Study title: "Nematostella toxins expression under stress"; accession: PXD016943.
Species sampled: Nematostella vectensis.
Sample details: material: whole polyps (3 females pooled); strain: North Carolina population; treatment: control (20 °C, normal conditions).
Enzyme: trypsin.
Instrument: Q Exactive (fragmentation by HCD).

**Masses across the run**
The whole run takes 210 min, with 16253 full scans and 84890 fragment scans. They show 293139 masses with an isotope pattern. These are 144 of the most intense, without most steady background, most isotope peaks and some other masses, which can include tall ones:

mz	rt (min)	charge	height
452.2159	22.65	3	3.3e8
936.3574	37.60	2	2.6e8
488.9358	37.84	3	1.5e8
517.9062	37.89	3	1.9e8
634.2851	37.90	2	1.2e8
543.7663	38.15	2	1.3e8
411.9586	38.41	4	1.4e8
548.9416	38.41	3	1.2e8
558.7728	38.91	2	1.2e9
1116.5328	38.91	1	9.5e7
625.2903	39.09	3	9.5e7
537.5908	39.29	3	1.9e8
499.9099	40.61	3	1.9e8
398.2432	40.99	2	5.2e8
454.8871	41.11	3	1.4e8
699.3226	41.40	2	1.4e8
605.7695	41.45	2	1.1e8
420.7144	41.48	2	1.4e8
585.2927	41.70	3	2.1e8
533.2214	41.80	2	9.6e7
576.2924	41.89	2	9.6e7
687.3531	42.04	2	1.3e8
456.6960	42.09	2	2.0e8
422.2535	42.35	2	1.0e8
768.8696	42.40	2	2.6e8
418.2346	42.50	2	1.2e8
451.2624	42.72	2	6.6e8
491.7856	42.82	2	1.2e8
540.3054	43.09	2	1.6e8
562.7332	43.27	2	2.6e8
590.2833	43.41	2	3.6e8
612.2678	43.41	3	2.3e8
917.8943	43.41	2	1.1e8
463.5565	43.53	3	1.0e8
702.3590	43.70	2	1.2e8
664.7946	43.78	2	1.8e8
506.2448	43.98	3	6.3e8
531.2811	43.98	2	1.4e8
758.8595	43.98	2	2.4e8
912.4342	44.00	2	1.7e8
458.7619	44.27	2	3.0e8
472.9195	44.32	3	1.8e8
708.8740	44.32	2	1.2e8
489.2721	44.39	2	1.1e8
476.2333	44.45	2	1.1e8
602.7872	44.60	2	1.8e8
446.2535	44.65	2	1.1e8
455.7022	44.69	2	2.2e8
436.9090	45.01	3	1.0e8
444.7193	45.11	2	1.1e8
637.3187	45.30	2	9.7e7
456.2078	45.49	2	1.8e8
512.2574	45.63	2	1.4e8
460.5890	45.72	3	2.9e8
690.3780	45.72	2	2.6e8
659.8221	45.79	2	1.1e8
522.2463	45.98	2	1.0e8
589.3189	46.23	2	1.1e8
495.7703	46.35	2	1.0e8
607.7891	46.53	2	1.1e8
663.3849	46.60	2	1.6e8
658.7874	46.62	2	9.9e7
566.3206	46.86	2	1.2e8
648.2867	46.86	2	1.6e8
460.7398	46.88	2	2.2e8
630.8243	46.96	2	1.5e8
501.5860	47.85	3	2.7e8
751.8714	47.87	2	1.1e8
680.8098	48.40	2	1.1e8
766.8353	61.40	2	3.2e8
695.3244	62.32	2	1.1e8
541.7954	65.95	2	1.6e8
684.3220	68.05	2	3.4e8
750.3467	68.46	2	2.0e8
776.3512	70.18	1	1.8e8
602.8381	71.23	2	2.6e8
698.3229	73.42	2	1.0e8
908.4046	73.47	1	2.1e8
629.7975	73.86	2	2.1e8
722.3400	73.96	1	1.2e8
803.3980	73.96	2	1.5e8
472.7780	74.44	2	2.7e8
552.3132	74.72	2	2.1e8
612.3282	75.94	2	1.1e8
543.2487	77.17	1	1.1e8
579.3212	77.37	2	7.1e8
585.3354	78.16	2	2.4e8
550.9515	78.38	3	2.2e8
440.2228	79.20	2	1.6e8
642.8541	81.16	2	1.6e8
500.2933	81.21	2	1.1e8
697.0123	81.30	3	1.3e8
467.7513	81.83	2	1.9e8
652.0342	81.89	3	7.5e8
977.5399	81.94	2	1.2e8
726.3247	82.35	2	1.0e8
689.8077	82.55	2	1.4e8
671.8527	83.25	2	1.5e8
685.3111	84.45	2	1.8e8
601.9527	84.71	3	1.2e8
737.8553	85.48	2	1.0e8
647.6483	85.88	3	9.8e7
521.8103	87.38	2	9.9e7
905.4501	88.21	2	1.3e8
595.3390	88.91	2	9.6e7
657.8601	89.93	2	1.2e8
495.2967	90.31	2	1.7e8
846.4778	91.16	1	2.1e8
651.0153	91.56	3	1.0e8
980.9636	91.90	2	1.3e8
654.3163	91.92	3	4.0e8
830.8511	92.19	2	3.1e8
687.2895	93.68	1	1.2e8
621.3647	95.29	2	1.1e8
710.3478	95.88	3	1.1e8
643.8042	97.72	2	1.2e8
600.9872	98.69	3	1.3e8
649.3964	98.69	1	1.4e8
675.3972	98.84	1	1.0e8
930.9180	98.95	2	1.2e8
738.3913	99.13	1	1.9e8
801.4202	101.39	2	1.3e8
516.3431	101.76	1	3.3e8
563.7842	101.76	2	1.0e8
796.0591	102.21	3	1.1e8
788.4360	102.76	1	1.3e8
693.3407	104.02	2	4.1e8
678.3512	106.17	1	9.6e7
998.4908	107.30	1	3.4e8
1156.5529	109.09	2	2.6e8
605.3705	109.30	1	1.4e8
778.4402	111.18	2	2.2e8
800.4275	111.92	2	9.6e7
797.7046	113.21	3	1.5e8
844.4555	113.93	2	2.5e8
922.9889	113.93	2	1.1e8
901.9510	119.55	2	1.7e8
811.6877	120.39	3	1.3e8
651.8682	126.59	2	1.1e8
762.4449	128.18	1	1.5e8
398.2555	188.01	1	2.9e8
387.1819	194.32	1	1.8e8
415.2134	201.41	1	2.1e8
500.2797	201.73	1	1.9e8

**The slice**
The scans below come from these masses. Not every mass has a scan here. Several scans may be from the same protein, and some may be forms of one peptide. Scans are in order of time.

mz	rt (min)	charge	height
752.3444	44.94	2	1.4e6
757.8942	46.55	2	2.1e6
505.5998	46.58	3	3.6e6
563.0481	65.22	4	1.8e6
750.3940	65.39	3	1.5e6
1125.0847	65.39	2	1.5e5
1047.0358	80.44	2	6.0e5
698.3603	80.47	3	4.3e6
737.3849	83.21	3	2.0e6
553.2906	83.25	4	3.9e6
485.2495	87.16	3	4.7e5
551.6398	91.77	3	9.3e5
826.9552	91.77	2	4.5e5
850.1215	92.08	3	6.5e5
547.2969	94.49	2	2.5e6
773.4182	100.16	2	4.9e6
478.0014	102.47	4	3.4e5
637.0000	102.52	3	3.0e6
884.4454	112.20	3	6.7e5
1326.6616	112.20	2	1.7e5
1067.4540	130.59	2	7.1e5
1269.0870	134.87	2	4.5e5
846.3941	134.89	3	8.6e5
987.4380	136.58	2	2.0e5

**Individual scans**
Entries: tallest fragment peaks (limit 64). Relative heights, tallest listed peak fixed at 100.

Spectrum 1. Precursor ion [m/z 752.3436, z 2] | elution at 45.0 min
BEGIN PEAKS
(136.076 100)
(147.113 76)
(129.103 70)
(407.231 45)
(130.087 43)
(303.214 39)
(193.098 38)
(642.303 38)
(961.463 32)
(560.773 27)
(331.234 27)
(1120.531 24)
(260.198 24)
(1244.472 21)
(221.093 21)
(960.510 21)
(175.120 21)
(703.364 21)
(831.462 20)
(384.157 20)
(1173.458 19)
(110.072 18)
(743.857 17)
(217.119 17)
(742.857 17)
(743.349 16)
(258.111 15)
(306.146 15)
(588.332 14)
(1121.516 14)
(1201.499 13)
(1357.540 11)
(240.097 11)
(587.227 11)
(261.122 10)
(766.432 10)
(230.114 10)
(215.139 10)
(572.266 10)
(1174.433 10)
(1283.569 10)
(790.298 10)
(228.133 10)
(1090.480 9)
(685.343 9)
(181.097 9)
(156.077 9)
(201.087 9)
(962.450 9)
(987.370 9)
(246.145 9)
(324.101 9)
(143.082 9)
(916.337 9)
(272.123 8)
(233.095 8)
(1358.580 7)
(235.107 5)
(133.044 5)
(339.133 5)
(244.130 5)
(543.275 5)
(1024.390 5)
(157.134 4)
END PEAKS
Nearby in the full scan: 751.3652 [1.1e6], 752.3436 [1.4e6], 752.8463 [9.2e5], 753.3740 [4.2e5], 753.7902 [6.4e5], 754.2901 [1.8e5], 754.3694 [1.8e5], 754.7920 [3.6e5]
Fragment matches: 147.113 [y1]; 260.198 [y2]; 331.234 [y3]; 588.332 [y6]; 703.364 [y7]; 831.462 [y8]; 960.510 [y9]; 1120.531 [y10]; 560.773 [y10^2+]; 642.303 [y11^2+]; 221.093 [b2]; 384.157 [b3]; 916.337 [b7]; 1173.458 [b10]; 587.227 [b10^2+]; 1244.472 [b11]; 129.103 [y1-H2O]; 130.087 [y1-NH3]; 685.343 [y7-H2O]; 407.231 [y8-H2O^2+]; 193.098 [a2]; 743.349 [prec-H2O^2+]; 143.082 [int. AA]; 244.130 [int. KD]; 258.111 [int. DAA]; 324.101 [int. YC(cam)]; 133.044 [imm C(cam)]; 136.076 [imm Y]; 743.857 [prec-H2O^2+ M+1]
Ranking:
* GYYC(cam)EKDAADAIK - 90%
Source protein: Calcium/calmodulin-dependent protein kinase type IV (NEMVEDRAFT_v1g184645, A7S1X1)

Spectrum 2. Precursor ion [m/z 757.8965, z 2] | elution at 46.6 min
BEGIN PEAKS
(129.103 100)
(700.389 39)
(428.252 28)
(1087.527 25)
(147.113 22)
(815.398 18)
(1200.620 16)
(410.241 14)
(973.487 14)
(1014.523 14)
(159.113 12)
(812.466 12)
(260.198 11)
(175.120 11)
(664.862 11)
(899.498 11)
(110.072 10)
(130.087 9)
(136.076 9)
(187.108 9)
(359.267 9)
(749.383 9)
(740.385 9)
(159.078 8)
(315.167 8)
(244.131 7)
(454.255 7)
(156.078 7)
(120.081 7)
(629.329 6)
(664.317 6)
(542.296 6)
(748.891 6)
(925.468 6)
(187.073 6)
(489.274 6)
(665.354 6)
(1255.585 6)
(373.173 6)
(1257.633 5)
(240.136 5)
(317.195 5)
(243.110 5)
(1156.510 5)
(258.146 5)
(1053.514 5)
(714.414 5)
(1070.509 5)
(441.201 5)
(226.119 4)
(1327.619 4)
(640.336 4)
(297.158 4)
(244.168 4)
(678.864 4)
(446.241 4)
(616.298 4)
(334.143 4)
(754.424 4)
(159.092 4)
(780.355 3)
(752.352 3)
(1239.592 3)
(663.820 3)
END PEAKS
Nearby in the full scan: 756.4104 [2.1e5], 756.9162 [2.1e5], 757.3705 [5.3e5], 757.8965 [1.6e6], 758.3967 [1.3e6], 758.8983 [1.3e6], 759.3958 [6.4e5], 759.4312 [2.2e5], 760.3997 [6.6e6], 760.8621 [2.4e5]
Fragment matches: 175.120 [y1]; 812.466 [y8]; 899.498 [y9]; 1014.523 [y10]; 629.329 [y12^2+]; 678.864 [y13^2+]; 159.078 [b2]; 258.146 [b3]; 373.173 [b4]; 616.298 [b6]; 240.136 [b3-H2O]; 748.891 [prec-H2O^2+]; 749.383 [prec-NH3^2+]
Ranking:
* SAVDKDSPAEIGGLR - 95%
Source protein: PDZ domain-containing protein (NEMVEDRAFT_v1g29735, A7S1S4)

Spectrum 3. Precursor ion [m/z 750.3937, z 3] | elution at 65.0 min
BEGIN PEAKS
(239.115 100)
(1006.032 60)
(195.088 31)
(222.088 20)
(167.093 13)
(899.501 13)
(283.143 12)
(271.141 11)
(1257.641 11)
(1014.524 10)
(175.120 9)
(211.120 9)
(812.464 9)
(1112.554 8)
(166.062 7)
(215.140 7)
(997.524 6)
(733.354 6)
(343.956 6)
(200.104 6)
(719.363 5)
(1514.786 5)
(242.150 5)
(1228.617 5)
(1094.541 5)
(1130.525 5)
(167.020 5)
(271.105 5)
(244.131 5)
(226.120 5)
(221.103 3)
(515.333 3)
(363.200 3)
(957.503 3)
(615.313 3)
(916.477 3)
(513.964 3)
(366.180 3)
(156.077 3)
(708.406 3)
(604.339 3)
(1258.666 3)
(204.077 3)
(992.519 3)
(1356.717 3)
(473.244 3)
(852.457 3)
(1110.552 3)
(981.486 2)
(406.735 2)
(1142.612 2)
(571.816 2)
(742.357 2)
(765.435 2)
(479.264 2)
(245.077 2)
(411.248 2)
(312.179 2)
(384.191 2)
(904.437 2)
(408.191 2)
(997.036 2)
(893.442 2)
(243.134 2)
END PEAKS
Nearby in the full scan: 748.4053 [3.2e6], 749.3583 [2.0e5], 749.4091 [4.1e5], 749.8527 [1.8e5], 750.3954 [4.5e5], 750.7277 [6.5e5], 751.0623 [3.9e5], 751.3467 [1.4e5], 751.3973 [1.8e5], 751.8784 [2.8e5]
Compared with scan 2, this peptide measures about 734.38 Da heavier. Shared peaks include scan 2's y1, y8, y9 and y10. Moved by the same mass: that scan's b2 to 893.442 (b9 here), b3 to 992.519 (b10 here).
Fragment matches: 175.120 [y1]; 515.333 [y5]; 812.464 [y8]; 406.735 [y8^2+]; 899.501 [y9]; 1014.524 [y10]; 1142.612 [y11]; 571.816 [y11^2+]; 1257.641 [y12]; 1356.717 [y13]; 1514.786 [y15]; 957.503 [y19^2+]; 1006.032 [y20^2+]; 239.115 [b2]; 893.442 [b9]; 992.519 [b10]; 981.486 [b20^2+]; 997.524 [y20-NH3^2+]; 221.103 [b2-H2O]; 211.120 [a2]; 215.140 [int. TI]; 243.134 [int. EI]; 244.131 [int. DK]; 283.143 [int. PGQ]; 384.191 [int. PGQT]
Ranking:
* THPGQTISAVDKDSPAEIGGLR - 99%
Source protein: PDZ domain-containing protein (NEMVEDRAFT_v1g29735, A7S1S4)

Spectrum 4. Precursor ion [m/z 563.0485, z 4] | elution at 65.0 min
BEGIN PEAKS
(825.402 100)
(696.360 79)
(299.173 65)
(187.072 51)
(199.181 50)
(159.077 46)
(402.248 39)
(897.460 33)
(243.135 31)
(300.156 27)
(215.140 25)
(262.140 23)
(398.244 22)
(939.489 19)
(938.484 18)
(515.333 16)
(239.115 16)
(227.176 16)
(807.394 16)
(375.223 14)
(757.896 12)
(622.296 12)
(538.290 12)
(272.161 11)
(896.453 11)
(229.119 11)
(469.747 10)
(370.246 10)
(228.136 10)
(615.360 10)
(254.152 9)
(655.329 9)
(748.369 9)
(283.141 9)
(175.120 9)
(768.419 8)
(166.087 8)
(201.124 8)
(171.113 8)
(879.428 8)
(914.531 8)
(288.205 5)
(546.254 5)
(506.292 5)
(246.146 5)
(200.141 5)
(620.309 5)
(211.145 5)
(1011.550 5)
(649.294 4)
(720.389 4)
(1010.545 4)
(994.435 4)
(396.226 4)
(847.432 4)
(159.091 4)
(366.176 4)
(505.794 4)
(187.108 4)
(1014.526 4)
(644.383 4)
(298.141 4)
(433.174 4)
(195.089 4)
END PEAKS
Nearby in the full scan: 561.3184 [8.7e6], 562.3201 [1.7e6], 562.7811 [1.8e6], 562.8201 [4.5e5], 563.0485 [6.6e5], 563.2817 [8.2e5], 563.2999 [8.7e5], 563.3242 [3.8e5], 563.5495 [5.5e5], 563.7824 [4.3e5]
Same neutral mass as scan 3, at another charge and at about the same time. Recurring here: that scan's b2, y1, y5 and y10.
Fragment matches: 175.120 [y1]; 288.205 [y2]; 402.248 [y4]; 515.333 [y5]; 1014.526 [y10]; 757.896 [y15^2+]; 239.115 [b2]; 622.296 [b6]
Ranking:
* THPGQTISAVDKDSPAEIGGLR - 90%
Source protein: PDZ domain-containing protein (NEMVEDRAFT_v1g29735, A7S1S4)

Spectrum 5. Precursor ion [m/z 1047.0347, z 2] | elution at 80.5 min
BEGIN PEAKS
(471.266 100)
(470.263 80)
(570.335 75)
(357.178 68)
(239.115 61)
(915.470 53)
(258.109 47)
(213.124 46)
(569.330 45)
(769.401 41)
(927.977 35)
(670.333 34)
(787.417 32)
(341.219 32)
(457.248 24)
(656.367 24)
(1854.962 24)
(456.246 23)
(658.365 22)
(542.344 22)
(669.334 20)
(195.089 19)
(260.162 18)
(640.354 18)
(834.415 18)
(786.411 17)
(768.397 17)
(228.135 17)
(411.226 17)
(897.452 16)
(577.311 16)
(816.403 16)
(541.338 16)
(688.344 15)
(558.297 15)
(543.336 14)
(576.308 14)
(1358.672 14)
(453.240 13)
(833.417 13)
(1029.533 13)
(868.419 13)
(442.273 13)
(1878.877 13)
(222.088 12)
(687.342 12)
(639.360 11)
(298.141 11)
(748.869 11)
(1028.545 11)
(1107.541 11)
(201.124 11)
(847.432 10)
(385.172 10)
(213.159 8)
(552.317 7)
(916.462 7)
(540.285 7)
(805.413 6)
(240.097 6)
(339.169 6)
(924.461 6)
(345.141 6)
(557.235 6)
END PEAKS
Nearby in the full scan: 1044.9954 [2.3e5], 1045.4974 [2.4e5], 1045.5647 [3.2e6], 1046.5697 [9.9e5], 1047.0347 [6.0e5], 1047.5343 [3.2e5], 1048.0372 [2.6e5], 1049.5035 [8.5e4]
Relative to scan 3, the neutral mass is about 156.10 Da lighter. The peaks in common include that scan's b2. Shifted by that mass, divided by the ion's charge: that scan's y8 to 656.367 (y7 here), y15 to 1358.672 (y14 here), y20^2+ to 927.977 (y19^2+ here).
Fragment matches: 656.367 [y7]; 1358.672 [y14]; 1854.962 [y19]; 927.977 [y19^2+]; 239.115 [b2]; 1107.541 [b11]; 924.461 [b18^2+]; 228.135 [y3-H2O]; 341.219 [y4-H2O]; 470.263 [y5-H2O]; 915.470 [b18-H2O^2+]; 298.141 [int. PAE]; 357.178 [int. EIGG]; 385.172 [int. SPAE]; 411.226 [int. PAEI]
Ranking:
* THPGQTISAVDKDSPAEIGGL - 65%
* another sequence or form - 35%
Source protein: PDZ domain-containing protein (NEMVEDRAFT_v1g29735, A7S1S4), if the peptide is right

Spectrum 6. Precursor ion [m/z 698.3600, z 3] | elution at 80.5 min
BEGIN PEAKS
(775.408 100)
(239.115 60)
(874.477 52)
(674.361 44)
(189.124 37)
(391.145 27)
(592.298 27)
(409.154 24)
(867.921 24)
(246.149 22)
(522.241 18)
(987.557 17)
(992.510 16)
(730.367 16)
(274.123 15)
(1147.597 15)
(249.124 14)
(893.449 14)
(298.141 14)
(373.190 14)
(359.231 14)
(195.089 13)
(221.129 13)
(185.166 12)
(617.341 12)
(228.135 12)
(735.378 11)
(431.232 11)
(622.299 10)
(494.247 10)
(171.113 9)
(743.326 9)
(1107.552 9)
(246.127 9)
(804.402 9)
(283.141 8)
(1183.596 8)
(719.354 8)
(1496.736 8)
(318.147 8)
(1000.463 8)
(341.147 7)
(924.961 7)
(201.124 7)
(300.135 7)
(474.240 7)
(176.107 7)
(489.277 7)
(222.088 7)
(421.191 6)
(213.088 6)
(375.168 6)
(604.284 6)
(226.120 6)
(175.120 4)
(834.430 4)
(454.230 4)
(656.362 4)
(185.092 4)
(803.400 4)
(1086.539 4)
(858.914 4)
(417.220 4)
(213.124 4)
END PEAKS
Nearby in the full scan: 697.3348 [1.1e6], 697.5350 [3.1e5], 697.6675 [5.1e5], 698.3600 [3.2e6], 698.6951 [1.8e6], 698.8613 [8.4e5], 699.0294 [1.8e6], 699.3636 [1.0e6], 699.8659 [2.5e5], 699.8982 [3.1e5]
Compared with scan 3, the neutral mass is about 156.10 Da lighter. Recurring here: that scan's b2, b9 and b10. Shifted by that mass: that scan's y5 to 359.231 (y4 here), y8 to 656.362 (y7 here).
Fragment matches: 189.124 [y2]; 246.149 [y3]; 359.231 [y4]; 656.362 [y7]; 239.115 [b2]; 622.299 [b6]; 735.378 [b7]; 893.449 [b9]; 992.510 [b10]; 1107.552 [b11]; 719.354 [b14^2+]; 803.400 [b16^2+]; 867.921 [b17^2+]; 171.113 [y2-H2O]; 228.135 [y3-H2O]; 1183.596 [y12-NH3]; 592.298 [y12-NH3^2+]; 604.284 [b6-H2O]; 804.402 [b8-H2O]; 858.914 [b17-H2O^2+]; 283.141 [int. PGQ]; 298.141 [int. PAE]
Ranking:
* THPGQTISAVDKDSPAEIGGL - 99%
Source protein: PDZ domain-containing protein (NEMVEDRAFT_v1g29735, A7S1S4)

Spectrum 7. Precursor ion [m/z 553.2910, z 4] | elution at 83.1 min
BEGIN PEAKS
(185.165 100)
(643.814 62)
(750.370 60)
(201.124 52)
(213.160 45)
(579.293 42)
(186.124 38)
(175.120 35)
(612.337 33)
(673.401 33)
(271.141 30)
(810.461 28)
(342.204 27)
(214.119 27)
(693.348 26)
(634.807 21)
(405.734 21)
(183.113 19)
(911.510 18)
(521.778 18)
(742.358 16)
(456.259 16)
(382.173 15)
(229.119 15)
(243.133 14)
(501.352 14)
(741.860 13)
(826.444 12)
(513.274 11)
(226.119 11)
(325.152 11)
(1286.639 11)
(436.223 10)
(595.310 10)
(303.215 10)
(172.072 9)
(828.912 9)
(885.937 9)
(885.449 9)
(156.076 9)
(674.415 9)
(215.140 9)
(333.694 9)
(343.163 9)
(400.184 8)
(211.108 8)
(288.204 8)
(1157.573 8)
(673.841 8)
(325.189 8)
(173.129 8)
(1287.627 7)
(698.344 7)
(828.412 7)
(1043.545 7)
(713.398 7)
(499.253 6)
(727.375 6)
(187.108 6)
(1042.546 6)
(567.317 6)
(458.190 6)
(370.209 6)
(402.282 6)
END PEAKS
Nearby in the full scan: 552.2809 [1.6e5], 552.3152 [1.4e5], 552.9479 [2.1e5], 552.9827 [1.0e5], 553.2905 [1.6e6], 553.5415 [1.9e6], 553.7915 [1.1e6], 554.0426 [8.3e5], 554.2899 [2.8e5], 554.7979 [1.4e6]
Fragment matches: 175.120 [y1]; 303.215 [y2]; 402.282 [y3]; 501.352 [y4]; 673.401 [y6]; 810.461 [y7]; 405.734 [y7^2+]; 911.510 [y8]; 456.259 [y8^2+]; 1042.546 [y9]; 521.778 [y9^2+]; 1157.573 [y10]; 579.293 [y10^2+]; 643.814 [y11^2+]; 693.348 [y12^2+]; 750.370 [y13^2+]; 828.412 [y15^2+]; 213.160 [b2]; 342.204 [b3]; 612.337 [b6]; 634.807 [y11-H2O^2+]; 741.860 [y13-NH3^2+]; 595.310 [b6-NH3]; 185.165 [a2]; 172.072 [int. NG]; 186.124 [int. VN-CO]; 201.124 [int. EV-CO]; 211.108 [int. EV-H2O]; 214.119 [int. VN]; 215.140 [int. IE-CO]; 229.119 [int. EV]; 243.133 [int. IE]; 271.141 [int. VNG]; 325.152 [int. EVN-H2O]; 343.163 [int. EVN]; 370.209 [int. VNGV]; 400.184 [int. EVNG]; 458.190 [int. NVED]; 742.358 [y13-NH3^2+ M+1]; 828.912 [y15^2+ M+1]; 1043.545 [y9 M+1]
Ranking:
* VIEVNGVNVEDMTHGDVVKR - 99%
Source protein: PDZ domain-containing protein (NEMVEDRAFT_v1g29735, A7S1S4)

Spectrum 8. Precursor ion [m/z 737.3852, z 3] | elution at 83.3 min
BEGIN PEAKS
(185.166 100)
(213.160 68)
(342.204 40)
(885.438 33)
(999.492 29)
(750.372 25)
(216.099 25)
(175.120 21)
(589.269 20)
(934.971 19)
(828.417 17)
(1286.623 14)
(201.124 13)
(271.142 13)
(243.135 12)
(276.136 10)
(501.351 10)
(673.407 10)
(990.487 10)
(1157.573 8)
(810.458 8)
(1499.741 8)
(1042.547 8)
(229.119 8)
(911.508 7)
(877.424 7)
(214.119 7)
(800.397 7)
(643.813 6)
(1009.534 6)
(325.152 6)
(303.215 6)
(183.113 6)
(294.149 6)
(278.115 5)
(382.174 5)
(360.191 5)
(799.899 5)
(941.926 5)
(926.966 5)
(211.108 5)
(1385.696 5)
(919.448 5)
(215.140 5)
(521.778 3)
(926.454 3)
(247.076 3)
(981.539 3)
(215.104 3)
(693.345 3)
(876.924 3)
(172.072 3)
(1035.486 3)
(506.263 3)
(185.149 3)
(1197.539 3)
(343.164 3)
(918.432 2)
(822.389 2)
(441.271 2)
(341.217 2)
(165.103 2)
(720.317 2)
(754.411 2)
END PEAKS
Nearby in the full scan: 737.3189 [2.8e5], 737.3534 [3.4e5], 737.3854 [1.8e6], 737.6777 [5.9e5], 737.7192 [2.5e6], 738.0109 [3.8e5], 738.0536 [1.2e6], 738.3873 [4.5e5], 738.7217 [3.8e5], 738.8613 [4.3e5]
Same neutral mass as scan 7, at another charge and at about the same time. The peaks in common include that scan's y8, y9, y9^2+, y10, y11^2+, y12^2+, y13^2+ and y15^2+.
Fragment matches: 175.120 [y1]; 303.215 [y2]; 501.351 [y4]; 673.407 [y6]; 810.458 [y7]; 911.508 [y8]; 1042.547 [y9]; 521.778 [y9^2+]; 1157.573 [y10]; 1286.623 [y11]; 643.813 [y11^2+]; 1385.696 [y12]; 693.345 [y12^2+]; 1499.741 [y13]; 750.372 [y13^2+]; 799.899 [y14^2+]; 828.417 [y15^2+]; 885.438 [y16^2+]; 934.971 [y17^2+]; 999.492 [y18^2+]; 213.160 [b2]; 342.204 [b3]; 441.271 [b4]; 876.924 [y16-NH3^2+]; 926.454 [y17-NH3^2+]; 990.487 [y18-H2O^2+]; 185.166 [a2]; 172.072 [int. NG]; 201.124 [int. EV-CO]; 211.108 [int. EV-H2O]; 214.119 [int. VN]; 215.104 [int. DV]; 215.140 [int. IE-CO]; 229.119 [int. EV]; 243.135 [int. IE]; 247.076 [int. DM]; 271.142 [int. VNG]; 325.152 [int. EVN-H2O]; 343.164 [int. EVN]; 800.397 [y14^2+ M+1]
Ranking:
* VIEVNGVNVEDMTHGDVVKR - 99%
Source protein: PDZ domain-containing protein (NEMVEDRAFT_v1g29735, A7S1S4)

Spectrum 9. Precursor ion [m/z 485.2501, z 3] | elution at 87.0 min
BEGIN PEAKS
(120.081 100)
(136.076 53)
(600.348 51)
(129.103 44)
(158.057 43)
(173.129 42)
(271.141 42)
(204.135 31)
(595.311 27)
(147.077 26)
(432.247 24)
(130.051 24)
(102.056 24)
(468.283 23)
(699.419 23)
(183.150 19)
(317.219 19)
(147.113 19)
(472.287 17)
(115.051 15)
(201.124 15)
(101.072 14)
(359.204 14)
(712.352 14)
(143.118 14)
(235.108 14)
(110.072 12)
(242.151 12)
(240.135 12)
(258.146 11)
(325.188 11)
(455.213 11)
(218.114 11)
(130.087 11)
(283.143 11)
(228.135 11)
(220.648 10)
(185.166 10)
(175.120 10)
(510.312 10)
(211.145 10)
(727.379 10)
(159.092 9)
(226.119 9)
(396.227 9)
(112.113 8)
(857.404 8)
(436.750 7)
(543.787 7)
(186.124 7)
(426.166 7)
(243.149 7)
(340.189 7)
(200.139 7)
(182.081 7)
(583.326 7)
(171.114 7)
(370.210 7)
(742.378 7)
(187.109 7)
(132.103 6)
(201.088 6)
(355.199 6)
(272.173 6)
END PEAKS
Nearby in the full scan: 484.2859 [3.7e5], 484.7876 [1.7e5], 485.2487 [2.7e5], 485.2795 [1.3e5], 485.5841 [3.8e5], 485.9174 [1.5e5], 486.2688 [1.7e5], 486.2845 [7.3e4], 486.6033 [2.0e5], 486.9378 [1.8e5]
Fragment matches: 147.113 [y1]; 204.135 [y2]; 317.219 [y3]; 432.247 [y4]; 595.311 [y5]; 742.378 [y6]; 857.404 [y7]; 258.146 [b2]; 355.199 [b3]; 468.283 [b4]; 712.352 [b6]; 129.103 [y1-H2O]; 130.087 [y1-NH3]; 186.124 [y2-H2O]; 187.109 [y2-NH3]; 240.135 [b2-H2O]; 340.189 [int. EPI]; 426.166 [int. DFY]; 455.213 [int. PIED]; 102.056 [imm E]; 120.081 [imm F]; 136.076 [imm Y]
Ranking:
* KEPIEDFYDIGK - 99%
Source protein: Calcium/calmodulin-dependent protein kinase type IV (NEMVEDRAFT_v1g184645, A7S1X1)

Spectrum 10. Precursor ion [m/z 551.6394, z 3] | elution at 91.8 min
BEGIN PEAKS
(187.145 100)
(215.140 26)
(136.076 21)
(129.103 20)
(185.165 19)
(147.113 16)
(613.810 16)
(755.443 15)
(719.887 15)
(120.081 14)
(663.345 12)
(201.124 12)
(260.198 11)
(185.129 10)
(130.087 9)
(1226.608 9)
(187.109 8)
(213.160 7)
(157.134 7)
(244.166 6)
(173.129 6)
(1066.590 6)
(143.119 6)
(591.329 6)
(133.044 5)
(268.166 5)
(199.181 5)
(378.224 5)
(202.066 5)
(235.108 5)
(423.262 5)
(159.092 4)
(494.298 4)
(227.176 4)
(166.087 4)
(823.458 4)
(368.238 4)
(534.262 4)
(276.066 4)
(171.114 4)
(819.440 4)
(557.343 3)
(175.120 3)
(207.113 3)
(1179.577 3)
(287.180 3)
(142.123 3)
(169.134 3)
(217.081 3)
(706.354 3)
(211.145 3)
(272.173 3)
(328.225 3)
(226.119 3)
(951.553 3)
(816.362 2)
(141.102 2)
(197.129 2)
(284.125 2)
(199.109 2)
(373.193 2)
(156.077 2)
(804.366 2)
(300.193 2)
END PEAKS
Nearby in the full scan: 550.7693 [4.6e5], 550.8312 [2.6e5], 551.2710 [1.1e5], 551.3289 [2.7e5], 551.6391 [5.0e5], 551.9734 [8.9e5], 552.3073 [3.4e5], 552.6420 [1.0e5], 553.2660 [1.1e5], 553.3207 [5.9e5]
Fragment matches: 147.113 [y1]; 260.198 [y2]; 423.262 [y3]; 494.298 [y4]; 823.458 [y7]; 951.553 [y8]; 1066.590 [y9]; 1226.608 [y10]; 613.810 [y10^2+]; 663.345 [y11^2+]; 719.887 [y12^2+]; 215.140 [b2]; 328.225 [b3]; 129.103 [y1-H2O]; 130.087 [y1-NH3]; 197.129 [b2-H2O]; 187.145 [a2]; 157.134 [int. LA-CO]; 185.129 [int. LA]; 185.165 [int. LV-CO]; 199.181 [int. LL-CO]; 207.113 [int. AY-CO]; 213.160 [int. LV]; 217.081 [int. DT]; 227.176 [int. LL]; 235.108 [int. AY]; 276.066 [int. C(cam)D]; 373.193 [int. LVC(cam)]; 133.044 [imm C(cam)]; 136.076 [imm Y]
Ranking:
* TLLVC(cam)DKDTLAYLK - 99%
Source protein: PDZ domain-containing protein (NEMVEDRAFT_v1g29735, A7S1S4)

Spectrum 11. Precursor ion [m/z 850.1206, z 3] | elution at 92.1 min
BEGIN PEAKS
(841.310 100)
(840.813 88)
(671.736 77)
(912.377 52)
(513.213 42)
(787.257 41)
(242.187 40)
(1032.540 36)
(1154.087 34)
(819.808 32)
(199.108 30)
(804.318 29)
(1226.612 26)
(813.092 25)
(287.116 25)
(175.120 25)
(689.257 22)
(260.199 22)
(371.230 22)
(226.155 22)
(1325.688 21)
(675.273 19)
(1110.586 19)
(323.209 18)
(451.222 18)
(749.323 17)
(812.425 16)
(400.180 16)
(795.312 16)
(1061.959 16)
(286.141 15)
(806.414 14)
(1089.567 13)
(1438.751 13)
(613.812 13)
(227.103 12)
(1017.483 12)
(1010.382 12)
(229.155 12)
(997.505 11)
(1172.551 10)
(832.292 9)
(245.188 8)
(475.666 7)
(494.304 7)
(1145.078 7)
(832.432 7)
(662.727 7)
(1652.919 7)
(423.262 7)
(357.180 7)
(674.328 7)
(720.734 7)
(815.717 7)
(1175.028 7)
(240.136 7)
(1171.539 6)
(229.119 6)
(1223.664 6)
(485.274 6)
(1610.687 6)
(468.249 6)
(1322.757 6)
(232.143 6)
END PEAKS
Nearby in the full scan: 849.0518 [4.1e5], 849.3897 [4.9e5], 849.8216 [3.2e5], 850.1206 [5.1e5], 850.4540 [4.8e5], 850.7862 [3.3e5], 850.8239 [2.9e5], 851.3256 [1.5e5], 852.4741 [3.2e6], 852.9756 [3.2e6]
Against scan 10, the neutral mass is about 895.44 Da heavier. The peaks in common include scan 10's y2, y3, y4, y10 and y10^2+. Shifted by that mass: that scan's b2 to 1110.586 (b10 here), b3 to 1223.664 (b11 here).
Fragment matches: 260.199 [y2]; 423.262 [y3]; 494.304 [y4]; 1226.612 [y10]; 613.812 [y10^2+]; 1325.688 [y11]; 1438.751 [y12]; 1652.919 [y14]; 1032.540 [y18^2+]; 1089.567 [y19^2+]; 1154.087 [y20^2+]; 812.425 [y21^3+]; 242.187 [b2]; 371.230 [b3]; 485.274 [b4]; 997.505 [b9]; 1110.586 [b10]; 1223.664 [b11]; 1322.757 [b12]; 1145.078 [b20^2+]; 468.249 [b4-NH3]
Ranking:
* IKENPNEATLLVC(cam)DKDTLAYLK - 99%
Source protein: PDZ domain-containing protein (NEMVEDRAFT_v1g29735, A7S1S4)

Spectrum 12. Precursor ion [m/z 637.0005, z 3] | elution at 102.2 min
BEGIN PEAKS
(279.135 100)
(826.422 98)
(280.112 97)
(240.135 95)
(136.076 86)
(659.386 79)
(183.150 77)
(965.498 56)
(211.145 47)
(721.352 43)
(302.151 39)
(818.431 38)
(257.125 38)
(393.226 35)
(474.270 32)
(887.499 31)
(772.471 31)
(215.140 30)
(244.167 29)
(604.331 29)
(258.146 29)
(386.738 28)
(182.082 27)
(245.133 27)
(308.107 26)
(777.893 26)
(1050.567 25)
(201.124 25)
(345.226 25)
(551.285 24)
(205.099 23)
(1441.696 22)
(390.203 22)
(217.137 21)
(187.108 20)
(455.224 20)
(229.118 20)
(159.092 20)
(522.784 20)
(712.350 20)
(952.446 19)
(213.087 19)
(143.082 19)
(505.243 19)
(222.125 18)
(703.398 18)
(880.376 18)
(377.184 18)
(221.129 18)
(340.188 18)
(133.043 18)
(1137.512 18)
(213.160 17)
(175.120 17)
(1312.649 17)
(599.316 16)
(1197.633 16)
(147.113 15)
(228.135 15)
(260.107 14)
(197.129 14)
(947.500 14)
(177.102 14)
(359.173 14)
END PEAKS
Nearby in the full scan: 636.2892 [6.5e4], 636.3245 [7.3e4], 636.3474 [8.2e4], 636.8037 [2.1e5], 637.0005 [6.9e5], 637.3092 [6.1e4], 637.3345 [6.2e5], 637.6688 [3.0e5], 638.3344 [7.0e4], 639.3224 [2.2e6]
Against scan 9, this peptide measures about 455.25 Da heavier. The peaks in common include that scan's b2 and b6. Moved by the same mass: that scan's y2 to 659.386 (y6 here), y3 to 772.471 (y7 here), y4 to 887.499 (y8 here), y5 to 1050.567 (y9 here), y6 to 1197.633 (y10 here).
Fragment matches: 175.120 [y1]; 345.226 [y3]; 474.270 [y4]; 659.386 [y6]; 772.471 [y7]; 386.738 [y7^2+]; 887.499 [y8]; 1050.567 [y9]; 1197.633 [y10]; 599.316 [y10^2+]; 1312.649 [y11]; 1441.696 [y12]; 721.352 [y12^2+]; 777.893 [y13^2+]; 826.422 [y14^2+]; 551.285 [y14^3+]; 258.146 [b2]; 712.350 [b6]; 1137.512 [b9]; 240.135 [b2-H2O]; 340.188 [int. EPI]; 136.076 [imm Y]
Ranking:
* KEPIEDFYDIGKELGR - 99%
Source protein: Calcium/calmodulin-dependent protein kinase type IV (NEMVEDRAFT_v1g184645, A7S1X1)
Likely also present: C(cam)FFDVTIGGEK [z=2] - 147.113 [y1]; 308.107 [b2]; 390.203 [y4]; 604.331 [y6]; 703.398 [y7]; 818.431 [y8]; 965.498 [y9]

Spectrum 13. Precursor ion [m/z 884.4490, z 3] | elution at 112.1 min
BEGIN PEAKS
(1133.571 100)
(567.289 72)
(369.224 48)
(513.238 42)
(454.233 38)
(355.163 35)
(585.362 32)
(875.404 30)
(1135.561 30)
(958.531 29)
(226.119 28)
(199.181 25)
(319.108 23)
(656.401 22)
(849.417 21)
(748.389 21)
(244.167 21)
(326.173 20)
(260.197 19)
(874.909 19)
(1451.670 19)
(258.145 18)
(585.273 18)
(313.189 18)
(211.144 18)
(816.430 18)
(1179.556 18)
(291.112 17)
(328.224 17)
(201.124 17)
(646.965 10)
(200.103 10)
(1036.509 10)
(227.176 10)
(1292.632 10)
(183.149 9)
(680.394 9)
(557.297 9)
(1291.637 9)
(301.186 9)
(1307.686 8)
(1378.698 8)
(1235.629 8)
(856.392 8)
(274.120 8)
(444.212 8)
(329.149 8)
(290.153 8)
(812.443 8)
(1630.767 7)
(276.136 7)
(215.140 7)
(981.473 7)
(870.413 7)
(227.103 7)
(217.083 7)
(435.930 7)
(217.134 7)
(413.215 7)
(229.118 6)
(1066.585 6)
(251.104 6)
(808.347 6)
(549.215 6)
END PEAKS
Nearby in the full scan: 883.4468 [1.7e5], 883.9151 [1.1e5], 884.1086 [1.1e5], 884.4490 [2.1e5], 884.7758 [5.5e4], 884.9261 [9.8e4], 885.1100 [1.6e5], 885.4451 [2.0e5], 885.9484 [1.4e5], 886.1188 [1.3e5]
Fragment matches: 260.197 [y2]; 585.362 [y5]; 656.401 [y6]; 816.430 [y7]; 1036.509 [y9]; 1133.571 [y10]; 567.289 [y10^2+]; 1291.637 [y12]; 1451.670 [y13]; 227.176 [b2]; 680.394 [b6]; 199.181 [a2]; 319.108 [int. C(cam)GT]; 326.173 [int. PEV]; 355.163 [int. PQE]; 454.233 [int. PQEV]; 549.215 [int. PGYC(cam)A]; 585.273 [int. PQEVM]; 1292.632 [y12 M+1]
Ranking:
* ILPQEVMTSTVC(cam)GTPGYC(cam)APEVLK with an M+1 precursor - 90%
Source protein: Calcium/calmodulin-dependent protein kinase type IV (NEMVEDRAFT_v1g184645, A7S1X1)

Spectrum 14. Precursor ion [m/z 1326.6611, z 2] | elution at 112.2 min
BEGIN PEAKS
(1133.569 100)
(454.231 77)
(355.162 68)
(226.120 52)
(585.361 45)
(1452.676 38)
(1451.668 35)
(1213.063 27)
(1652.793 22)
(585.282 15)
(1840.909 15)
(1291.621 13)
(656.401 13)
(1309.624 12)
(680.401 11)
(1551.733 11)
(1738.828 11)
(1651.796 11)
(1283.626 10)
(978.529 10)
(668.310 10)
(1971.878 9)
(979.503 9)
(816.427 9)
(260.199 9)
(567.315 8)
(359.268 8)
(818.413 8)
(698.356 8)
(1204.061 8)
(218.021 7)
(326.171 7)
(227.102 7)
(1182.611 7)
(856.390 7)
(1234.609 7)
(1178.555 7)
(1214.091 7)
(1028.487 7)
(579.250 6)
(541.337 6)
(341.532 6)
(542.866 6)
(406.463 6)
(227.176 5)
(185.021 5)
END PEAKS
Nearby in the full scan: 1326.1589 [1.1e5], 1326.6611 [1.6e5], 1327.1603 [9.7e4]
Fragment matches: 260.199 [y2]; 359.268 [y3]; 585.361 [y5]; 656.401 [y6]; 816.427 [y7]; 979.503 [y8]; 1133.569 [y10]; 1234.609 [y11]; 1291.621 [y12]; 1451.668 [y13]; 1651.796 [y15]; 1738.828 [y16]; 227.176 [b2]; 680.401 [b6]; 1204.061 [y22-NH3^2+]; 1182.611 [b11-NH3]; 326.171 [int. PEV]; 355.162 [int. PQE]; 454.231 [int. PQEV]; 1452.676 [y13 M+1]; 1652.793 [y15 M+1]
Ranking:
* ILPQEVMTSTVC(cam)GTPGYC(cam)APEVLK with an M+2 precursor - 95%
Source protein: Calcium/calmodulin-dependent protein kinase type IV (NEMVEDRAFT_v1g184645, A7S1X1)

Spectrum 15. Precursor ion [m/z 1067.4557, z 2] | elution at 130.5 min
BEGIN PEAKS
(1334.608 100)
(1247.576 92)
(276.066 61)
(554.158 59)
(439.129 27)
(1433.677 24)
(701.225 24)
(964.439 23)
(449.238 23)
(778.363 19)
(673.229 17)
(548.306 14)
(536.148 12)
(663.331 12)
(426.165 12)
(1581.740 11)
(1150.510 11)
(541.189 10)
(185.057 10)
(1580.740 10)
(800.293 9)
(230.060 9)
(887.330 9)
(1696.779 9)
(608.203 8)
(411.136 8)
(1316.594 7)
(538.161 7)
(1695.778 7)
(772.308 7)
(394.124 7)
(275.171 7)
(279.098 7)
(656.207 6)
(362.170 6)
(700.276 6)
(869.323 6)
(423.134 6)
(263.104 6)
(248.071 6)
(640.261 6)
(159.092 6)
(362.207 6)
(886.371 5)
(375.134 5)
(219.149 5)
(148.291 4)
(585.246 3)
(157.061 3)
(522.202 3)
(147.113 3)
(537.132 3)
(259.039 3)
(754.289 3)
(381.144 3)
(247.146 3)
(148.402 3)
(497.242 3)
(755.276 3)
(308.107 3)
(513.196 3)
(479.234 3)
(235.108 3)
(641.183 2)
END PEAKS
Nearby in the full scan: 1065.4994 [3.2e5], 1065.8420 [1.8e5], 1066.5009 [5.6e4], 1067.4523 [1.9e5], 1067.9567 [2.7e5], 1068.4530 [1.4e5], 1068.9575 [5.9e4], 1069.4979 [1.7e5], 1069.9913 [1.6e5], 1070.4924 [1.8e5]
Fragment matches: 147.113 [y1]; 275.171 [y3]; 362.207 [y4]; 449.238 [y5]; 548.306 [y6]; 663.331 [y7]; 778.363 [y8]; 964.439 [y9]; 1150.510 [y10]; 1247.576 [y11]; 1334.608 [y12]; 1433.677 [y13]; 1580.740 [y14]; 1695.778 [y15]; 276.066 [b2]; 439.129 [b3]; 554.158 [b4]; 701.225 [b5]; 800.293 [b6]; 887.330 [b7]; 1316.594 [y12-H2O]; 536.148 [b4-H2O]; 869.323 [b7-H2O]; 248.071 [a2]; 411.136 [a3]; 673.229 [a5]; 219.149 [int. FV-CO]; 235.108 [int. DF-CO]; 247.146 [int. FV]; 263.104 [int. DF]; 279.098 [int. DY]; 362.170 [int. DFV]; 394.124 [int. DYD]; 426.165 [int. YDF]; 585.246 [int. PWWD]; 700.276 [int. PWWDD]; 159.092 [imm W]; 1581.740 [y14 M+1]; 1696.779 [y15 M+1]
Ranking:
* C(cam)DYDFVSPWWDDVSSGAK - 99%
Source protein: Calcium/calmodulin-dependent protein kinase type IV (NEMVEDRAFT_v1g184645, A7S1X1)

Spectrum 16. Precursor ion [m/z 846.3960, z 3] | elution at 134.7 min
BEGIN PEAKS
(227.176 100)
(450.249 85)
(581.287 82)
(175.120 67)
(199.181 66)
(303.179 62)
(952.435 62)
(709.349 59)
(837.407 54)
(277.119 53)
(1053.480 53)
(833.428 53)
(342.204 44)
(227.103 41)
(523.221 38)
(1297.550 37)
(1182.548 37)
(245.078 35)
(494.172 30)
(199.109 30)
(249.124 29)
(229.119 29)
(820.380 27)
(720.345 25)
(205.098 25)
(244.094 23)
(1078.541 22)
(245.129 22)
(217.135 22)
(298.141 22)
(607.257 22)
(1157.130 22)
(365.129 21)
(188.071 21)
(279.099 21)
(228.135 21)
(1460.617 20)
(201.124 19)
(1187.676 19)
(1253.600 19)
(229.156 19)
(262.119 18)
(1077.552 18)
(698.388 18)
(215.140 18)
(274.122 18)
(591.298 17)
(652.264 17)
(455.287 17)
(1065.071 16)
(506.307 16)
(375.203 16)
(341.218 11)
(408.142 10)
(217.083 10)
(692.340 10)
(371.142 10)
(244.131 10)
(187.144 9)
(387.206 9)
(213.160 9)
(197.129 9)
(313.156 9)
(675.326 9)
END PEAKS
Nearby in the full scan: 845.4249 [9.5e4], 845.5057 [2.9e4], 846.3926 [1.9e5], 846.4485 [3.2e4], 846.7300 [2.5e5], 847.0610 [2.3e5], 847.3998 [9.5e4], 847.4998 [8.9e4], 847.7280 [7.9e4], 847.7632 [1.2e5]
Fragment matches: 175.120 [y1]; 303.179 [y2]; 450.249 [y3]; 581.287 [y4]; 709.349 [y5]; 837.407 [y6]; 952.435 [y7]; 1053.480 [y8]; 1297.550 [y10]; 1460.617 [y11]; 227.176 [b2]; 833.428 [b7]; 1077.552 [b9]; 820.380 [y6-NH3]; 199.181 [a2]; 199.109 [int. EP-CO]; 205.098 [int. GF]; 217.083 [int. TD]; 217.135 [int. PF-CO]; 227.103 [int. EP]; 244.094 [int. DQ]; 245.078 [int. DE]; 245.129 [int. PF]; 249.124 [int. FE-CO]; 274.122 [int. LC(cam)]; 277.119 [int. FE]; 279.099 [int. YD]; 365.129 [int. C(cam)GF]; 387.206 [int. LLC(cam)]; 408.142 [int. YDE]; 494.172 [int. C(cam)GFE]; 523.221 [int. PFYD]; 652.264 [int. PFYDE]
Ranking:
* ILLC(cam)GFEPFYDETDQQMFQR - 99%
Source protein: Calcium/calmodulin-dependent protein kinase type IV (NEMVEDRAFT_v1g184645, A7S1X1)

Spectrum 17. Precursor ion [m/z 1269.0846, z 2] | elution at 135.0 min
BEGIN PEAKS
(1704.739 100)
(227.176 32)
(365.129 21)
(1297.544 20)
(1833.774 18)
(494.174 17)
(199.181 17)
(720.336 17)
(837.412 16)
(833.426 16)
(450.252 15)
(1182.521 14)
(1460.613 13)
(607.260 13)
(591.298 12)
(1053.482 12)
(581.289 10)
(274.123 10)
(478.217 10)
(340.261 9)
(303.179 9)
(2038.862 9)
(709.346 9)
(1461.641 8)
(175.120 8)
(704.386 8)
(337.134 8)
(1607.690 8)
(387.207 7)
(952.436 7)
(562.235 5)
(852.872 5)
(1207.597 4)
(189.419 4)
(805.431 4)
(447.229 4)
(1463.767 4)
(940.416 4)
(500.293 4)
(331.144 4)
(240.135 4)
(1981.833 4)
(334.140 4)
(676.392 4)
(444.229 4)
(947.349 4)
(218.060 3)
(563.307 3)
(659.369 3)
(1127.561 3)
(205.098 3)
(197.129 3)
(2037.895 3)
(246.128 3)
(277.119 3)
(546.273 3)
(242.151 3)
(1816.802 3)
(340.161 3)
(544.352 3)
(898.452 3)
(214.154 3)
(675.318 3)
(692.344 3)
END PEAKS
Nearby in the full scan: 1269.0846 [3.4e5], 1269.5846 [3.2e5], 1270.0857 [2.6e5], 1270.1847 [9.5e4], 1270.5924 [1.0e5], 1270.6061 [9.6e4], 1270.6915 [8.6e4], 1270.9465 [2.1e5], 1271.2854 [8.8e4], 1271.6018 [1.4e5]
The same neutral mass as scan 16, at another charge and at about the same time. The peaks in common include that scan's y3, y4, y5, y6, y7, y8, y10 and y11.
Fragment matches: 175.120 [y1]; 303.179 [y2]; 450.252 [y3]; 581.289 [y4]; 709.346 [y5]; 837.412 [y6]; 952.436 [y7]; 1053.482 [y8]; 1182.521 [y9]; 1297.544 [y10]; 1460.613 [y11]; 1607.690 [y12]; 1704.739 [y13]; 852.872 [y13^2+]; 1833.774 [y14]; 2037.895 [y16]; 227.176 [b2]; 340.261 [b3]; 500.293 [b4]; 704.386 [b6]; 833.426 [b7]; 199.181 [a2]; 676.392 [a6]; 805.431 [a7]; 205.098 [int. GF]; 218.060 [int. C(cam)G]; 246.128 [int. LC(cam)-CO]; 274.123 [int. LC(cam)]; 277.119 [int. FE]; 331.144 [int. LC(cam)G]; 334.140 [int. GFE]; 365.129 [int. C(cam)GF]; 387.207 [int. LLC(cam)]; 444.229 [int. LLC(cam)G]; 478.217 [int. LC(cam)GF]; 494.174 [int. C(cam)GFE]
Ranking:
* ILLC(cam)GFEPFYDETDQQMFQR - 99%
Source protein: Calcium/calmodulin-dependent protein kinase type IV (NEMVEDRAFT_v1g184645, A7S1X1)

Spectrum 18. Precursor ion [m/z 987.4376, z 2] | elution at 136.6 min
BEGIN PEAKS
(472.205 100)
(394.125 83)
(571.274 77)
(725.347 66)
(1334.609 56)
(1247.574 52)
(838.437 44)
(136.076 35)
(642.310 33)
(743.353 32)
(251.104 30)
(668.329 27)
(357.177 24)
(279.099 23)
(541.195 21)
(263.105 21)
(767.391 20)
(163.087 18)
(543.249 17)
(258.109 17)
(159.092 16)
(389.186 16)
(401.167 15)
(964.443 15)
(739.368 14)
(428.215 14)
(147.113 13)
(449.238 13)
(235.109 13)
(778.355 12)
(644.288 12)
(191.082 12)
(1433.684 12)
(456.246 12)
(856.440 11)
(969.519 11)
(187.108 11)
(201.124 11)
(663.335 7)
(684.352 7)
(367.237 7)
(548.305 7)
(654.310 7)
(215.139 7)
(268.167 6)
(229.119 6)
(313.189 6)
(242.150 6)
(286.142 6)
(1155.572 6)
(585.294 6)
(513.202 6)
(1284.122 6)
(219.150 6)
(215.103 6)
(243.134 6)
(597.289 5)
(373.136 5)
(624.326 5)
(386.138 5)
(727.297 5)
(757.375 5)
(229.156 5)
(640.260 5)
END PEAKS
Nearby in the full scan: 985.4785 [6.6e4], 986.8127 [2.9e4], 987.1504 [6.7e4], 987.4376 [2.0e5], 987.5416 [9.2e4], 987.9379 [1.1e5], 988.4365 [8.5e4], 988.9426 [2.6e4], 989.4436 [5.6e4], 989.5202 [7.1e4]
Against scan 15, the neutral mass is about 160.04 Da lighter. Shared peaks include that scan's y5, y6, y7, y8, y9, y11, y12 and y13. Moved by the same mass: scan 15's b3 to 279.099 (b2 here), b4 to 394.125 (b3 here), b5 to 541.195 (b4 here), b6 to 640.260 (b5 here), b7 to 727.297 (b6 here).
Fragment matches: 147.113 [y1]; 449.238 [y5]; 548.305 [y6]; 663.335 [y7]; 778.355 [y8]; 964.443 [y9]; 1247.574 [y11]; 1334.609 [y12]; 1433.684 [y13]; 279.099 [b2]; 394.125 [b3]; 541.195 [b4]; 640.260 [b5]; 727.297 [b6]; 201.124 [y2-NH3]; 251.104 [a2]; 513.202 [a4]; 136.076 [imm Y]; 159.092 [imm W]
Ranking:
* DYDFVSPWWDDVSSGAK - 99%
Source protein: Calcium/calmodulin-dependent protein kinase type IV (NEMVEDRAFT_v1g184645, A7S1X1)

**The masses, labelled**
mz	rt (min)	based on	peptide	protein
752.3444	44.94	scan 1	GYYC(cam)EKDAADAIK	Calcium/calmodulin-dependent protein kinase type IV (A7S1X1)
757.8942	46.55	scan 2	SAVDKDSPAEIGGLR	PDZ domain-containing protein (A7S1S4)
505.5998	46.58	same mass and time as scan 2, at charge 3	SAVDKDSPAEIGGLR	PDZ domain-containing protein (A7S1S4)
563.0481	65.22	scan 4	THPGQTISAVDKDSPAEIGGLR	PDZ domain-containing protein (A7S1S4)
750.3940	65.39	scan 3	THPGQTISAVDKDSPAEIGGLR	PDZ domain-containing protein (A7S1S4)
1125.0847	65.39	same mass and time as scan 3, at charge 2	THPGQTISAVDKDSPAEIGGLR	PDZ domain-containing protein (A7S1S4)
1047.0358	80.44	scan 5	THPGQTISAVDKDSPAEIGGL (uncertain)	PDZ domain-containing protein (A7S1S4), if the peptide is right
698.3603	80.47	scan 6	THPGQTISAVDKDSPAEIGGL	PDZ domain-containing protein (A7S1S4)
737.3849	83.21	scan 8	VIEVNGVNVEDMTHGDVVKR	PDZ domain-containing protein (A7S1S4)
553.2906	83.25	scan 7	VIEVNGVNVEDMTHGDVVKR	PDZ domain-containing protein (A7S1S4)
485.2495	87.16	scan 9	KEPIEDFYDIGK	Calcium/calmodulin-dependent protein kinase type IV (A7S1X1)
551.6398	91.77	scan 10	TLLVC(cam)DKDTLAYLK	PDZ domain-containing protein (A7S1S4)
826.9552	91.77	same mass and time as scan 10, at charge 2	TLLVC(cam)DKDTLAYLK	PDZ domain-containing protein (A7S1S4)
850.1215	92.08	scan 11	IKENPNEATLLVC(cam)DKDTLAYLK	PDZ domain-containing protein (A7S1S4)
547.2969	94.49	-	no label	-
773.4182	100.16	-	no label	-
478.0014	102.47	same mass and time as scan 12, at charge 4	KEPIEDFYDIGKELGR	Calcium/calmodulin-dependent protein kinase type IV (A7S1X1)
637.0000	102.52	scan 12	KEPIEDFYDIGKELGR	Calcium/calmodulin-dependent protein kinase type IV (A7S1X1)
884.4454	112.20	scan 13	ILPQEVMTSTVC(cam)GTPGYC(cam)APEVLK with an M+1 precursor	Calcium/calmodulin-dependent protein kinase type IV (A7S1X1)
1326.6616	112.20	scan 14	ILPQEVMTSTVC(cam)GTPGYC(cam)APEVLK with an M+2 precursor	Calcium/calmodulin-dependent protein kinase type IV (A7S1X1)
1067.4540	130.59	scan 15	C(cam)DYDFVSPWWDDVSSGAK	Calcium/calmodulin-dependent protein kinase type IV (A7S1X1)
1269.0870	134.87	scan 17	ILLC(cam)GFEPFYDETDQQMFQR	Calcium/calmodulin-dependent protein kinase type IV (A7S1X1)
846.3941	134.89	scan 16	ILLC(cam)GFEPFYDETDQQMFQR	Calcium/calmodulin-dependent protein kinase type IV (A7S1X1)
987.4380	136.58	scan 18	DYDFVSPWWDDVSSGAK	Calcium/calmodulin-dependent protein kinase type IV (A7S1X1)

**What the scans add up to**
- Scans 1, 9, 12, 13, 14, 15, 16, 17 and 18: 7 peptides of Calcium/calmodulin-dependent protein kinase type IV (NEMVEDRAFT_v1g184645, A7S1X1). These scans cover residues 11-26, 106-118, 163-186, 205-224 and 228-245 of its 318 residues.
- Scans 2, 3, 4, 6, 7, 8, 10 and 11: 6 peptides of PDZ domain-containing protein (NEMVEDRAFT_v1g29735, A7S1S4). These scans cover residues 17-38 and 43-84 of its 85 residues. Scan 5 may belong here too.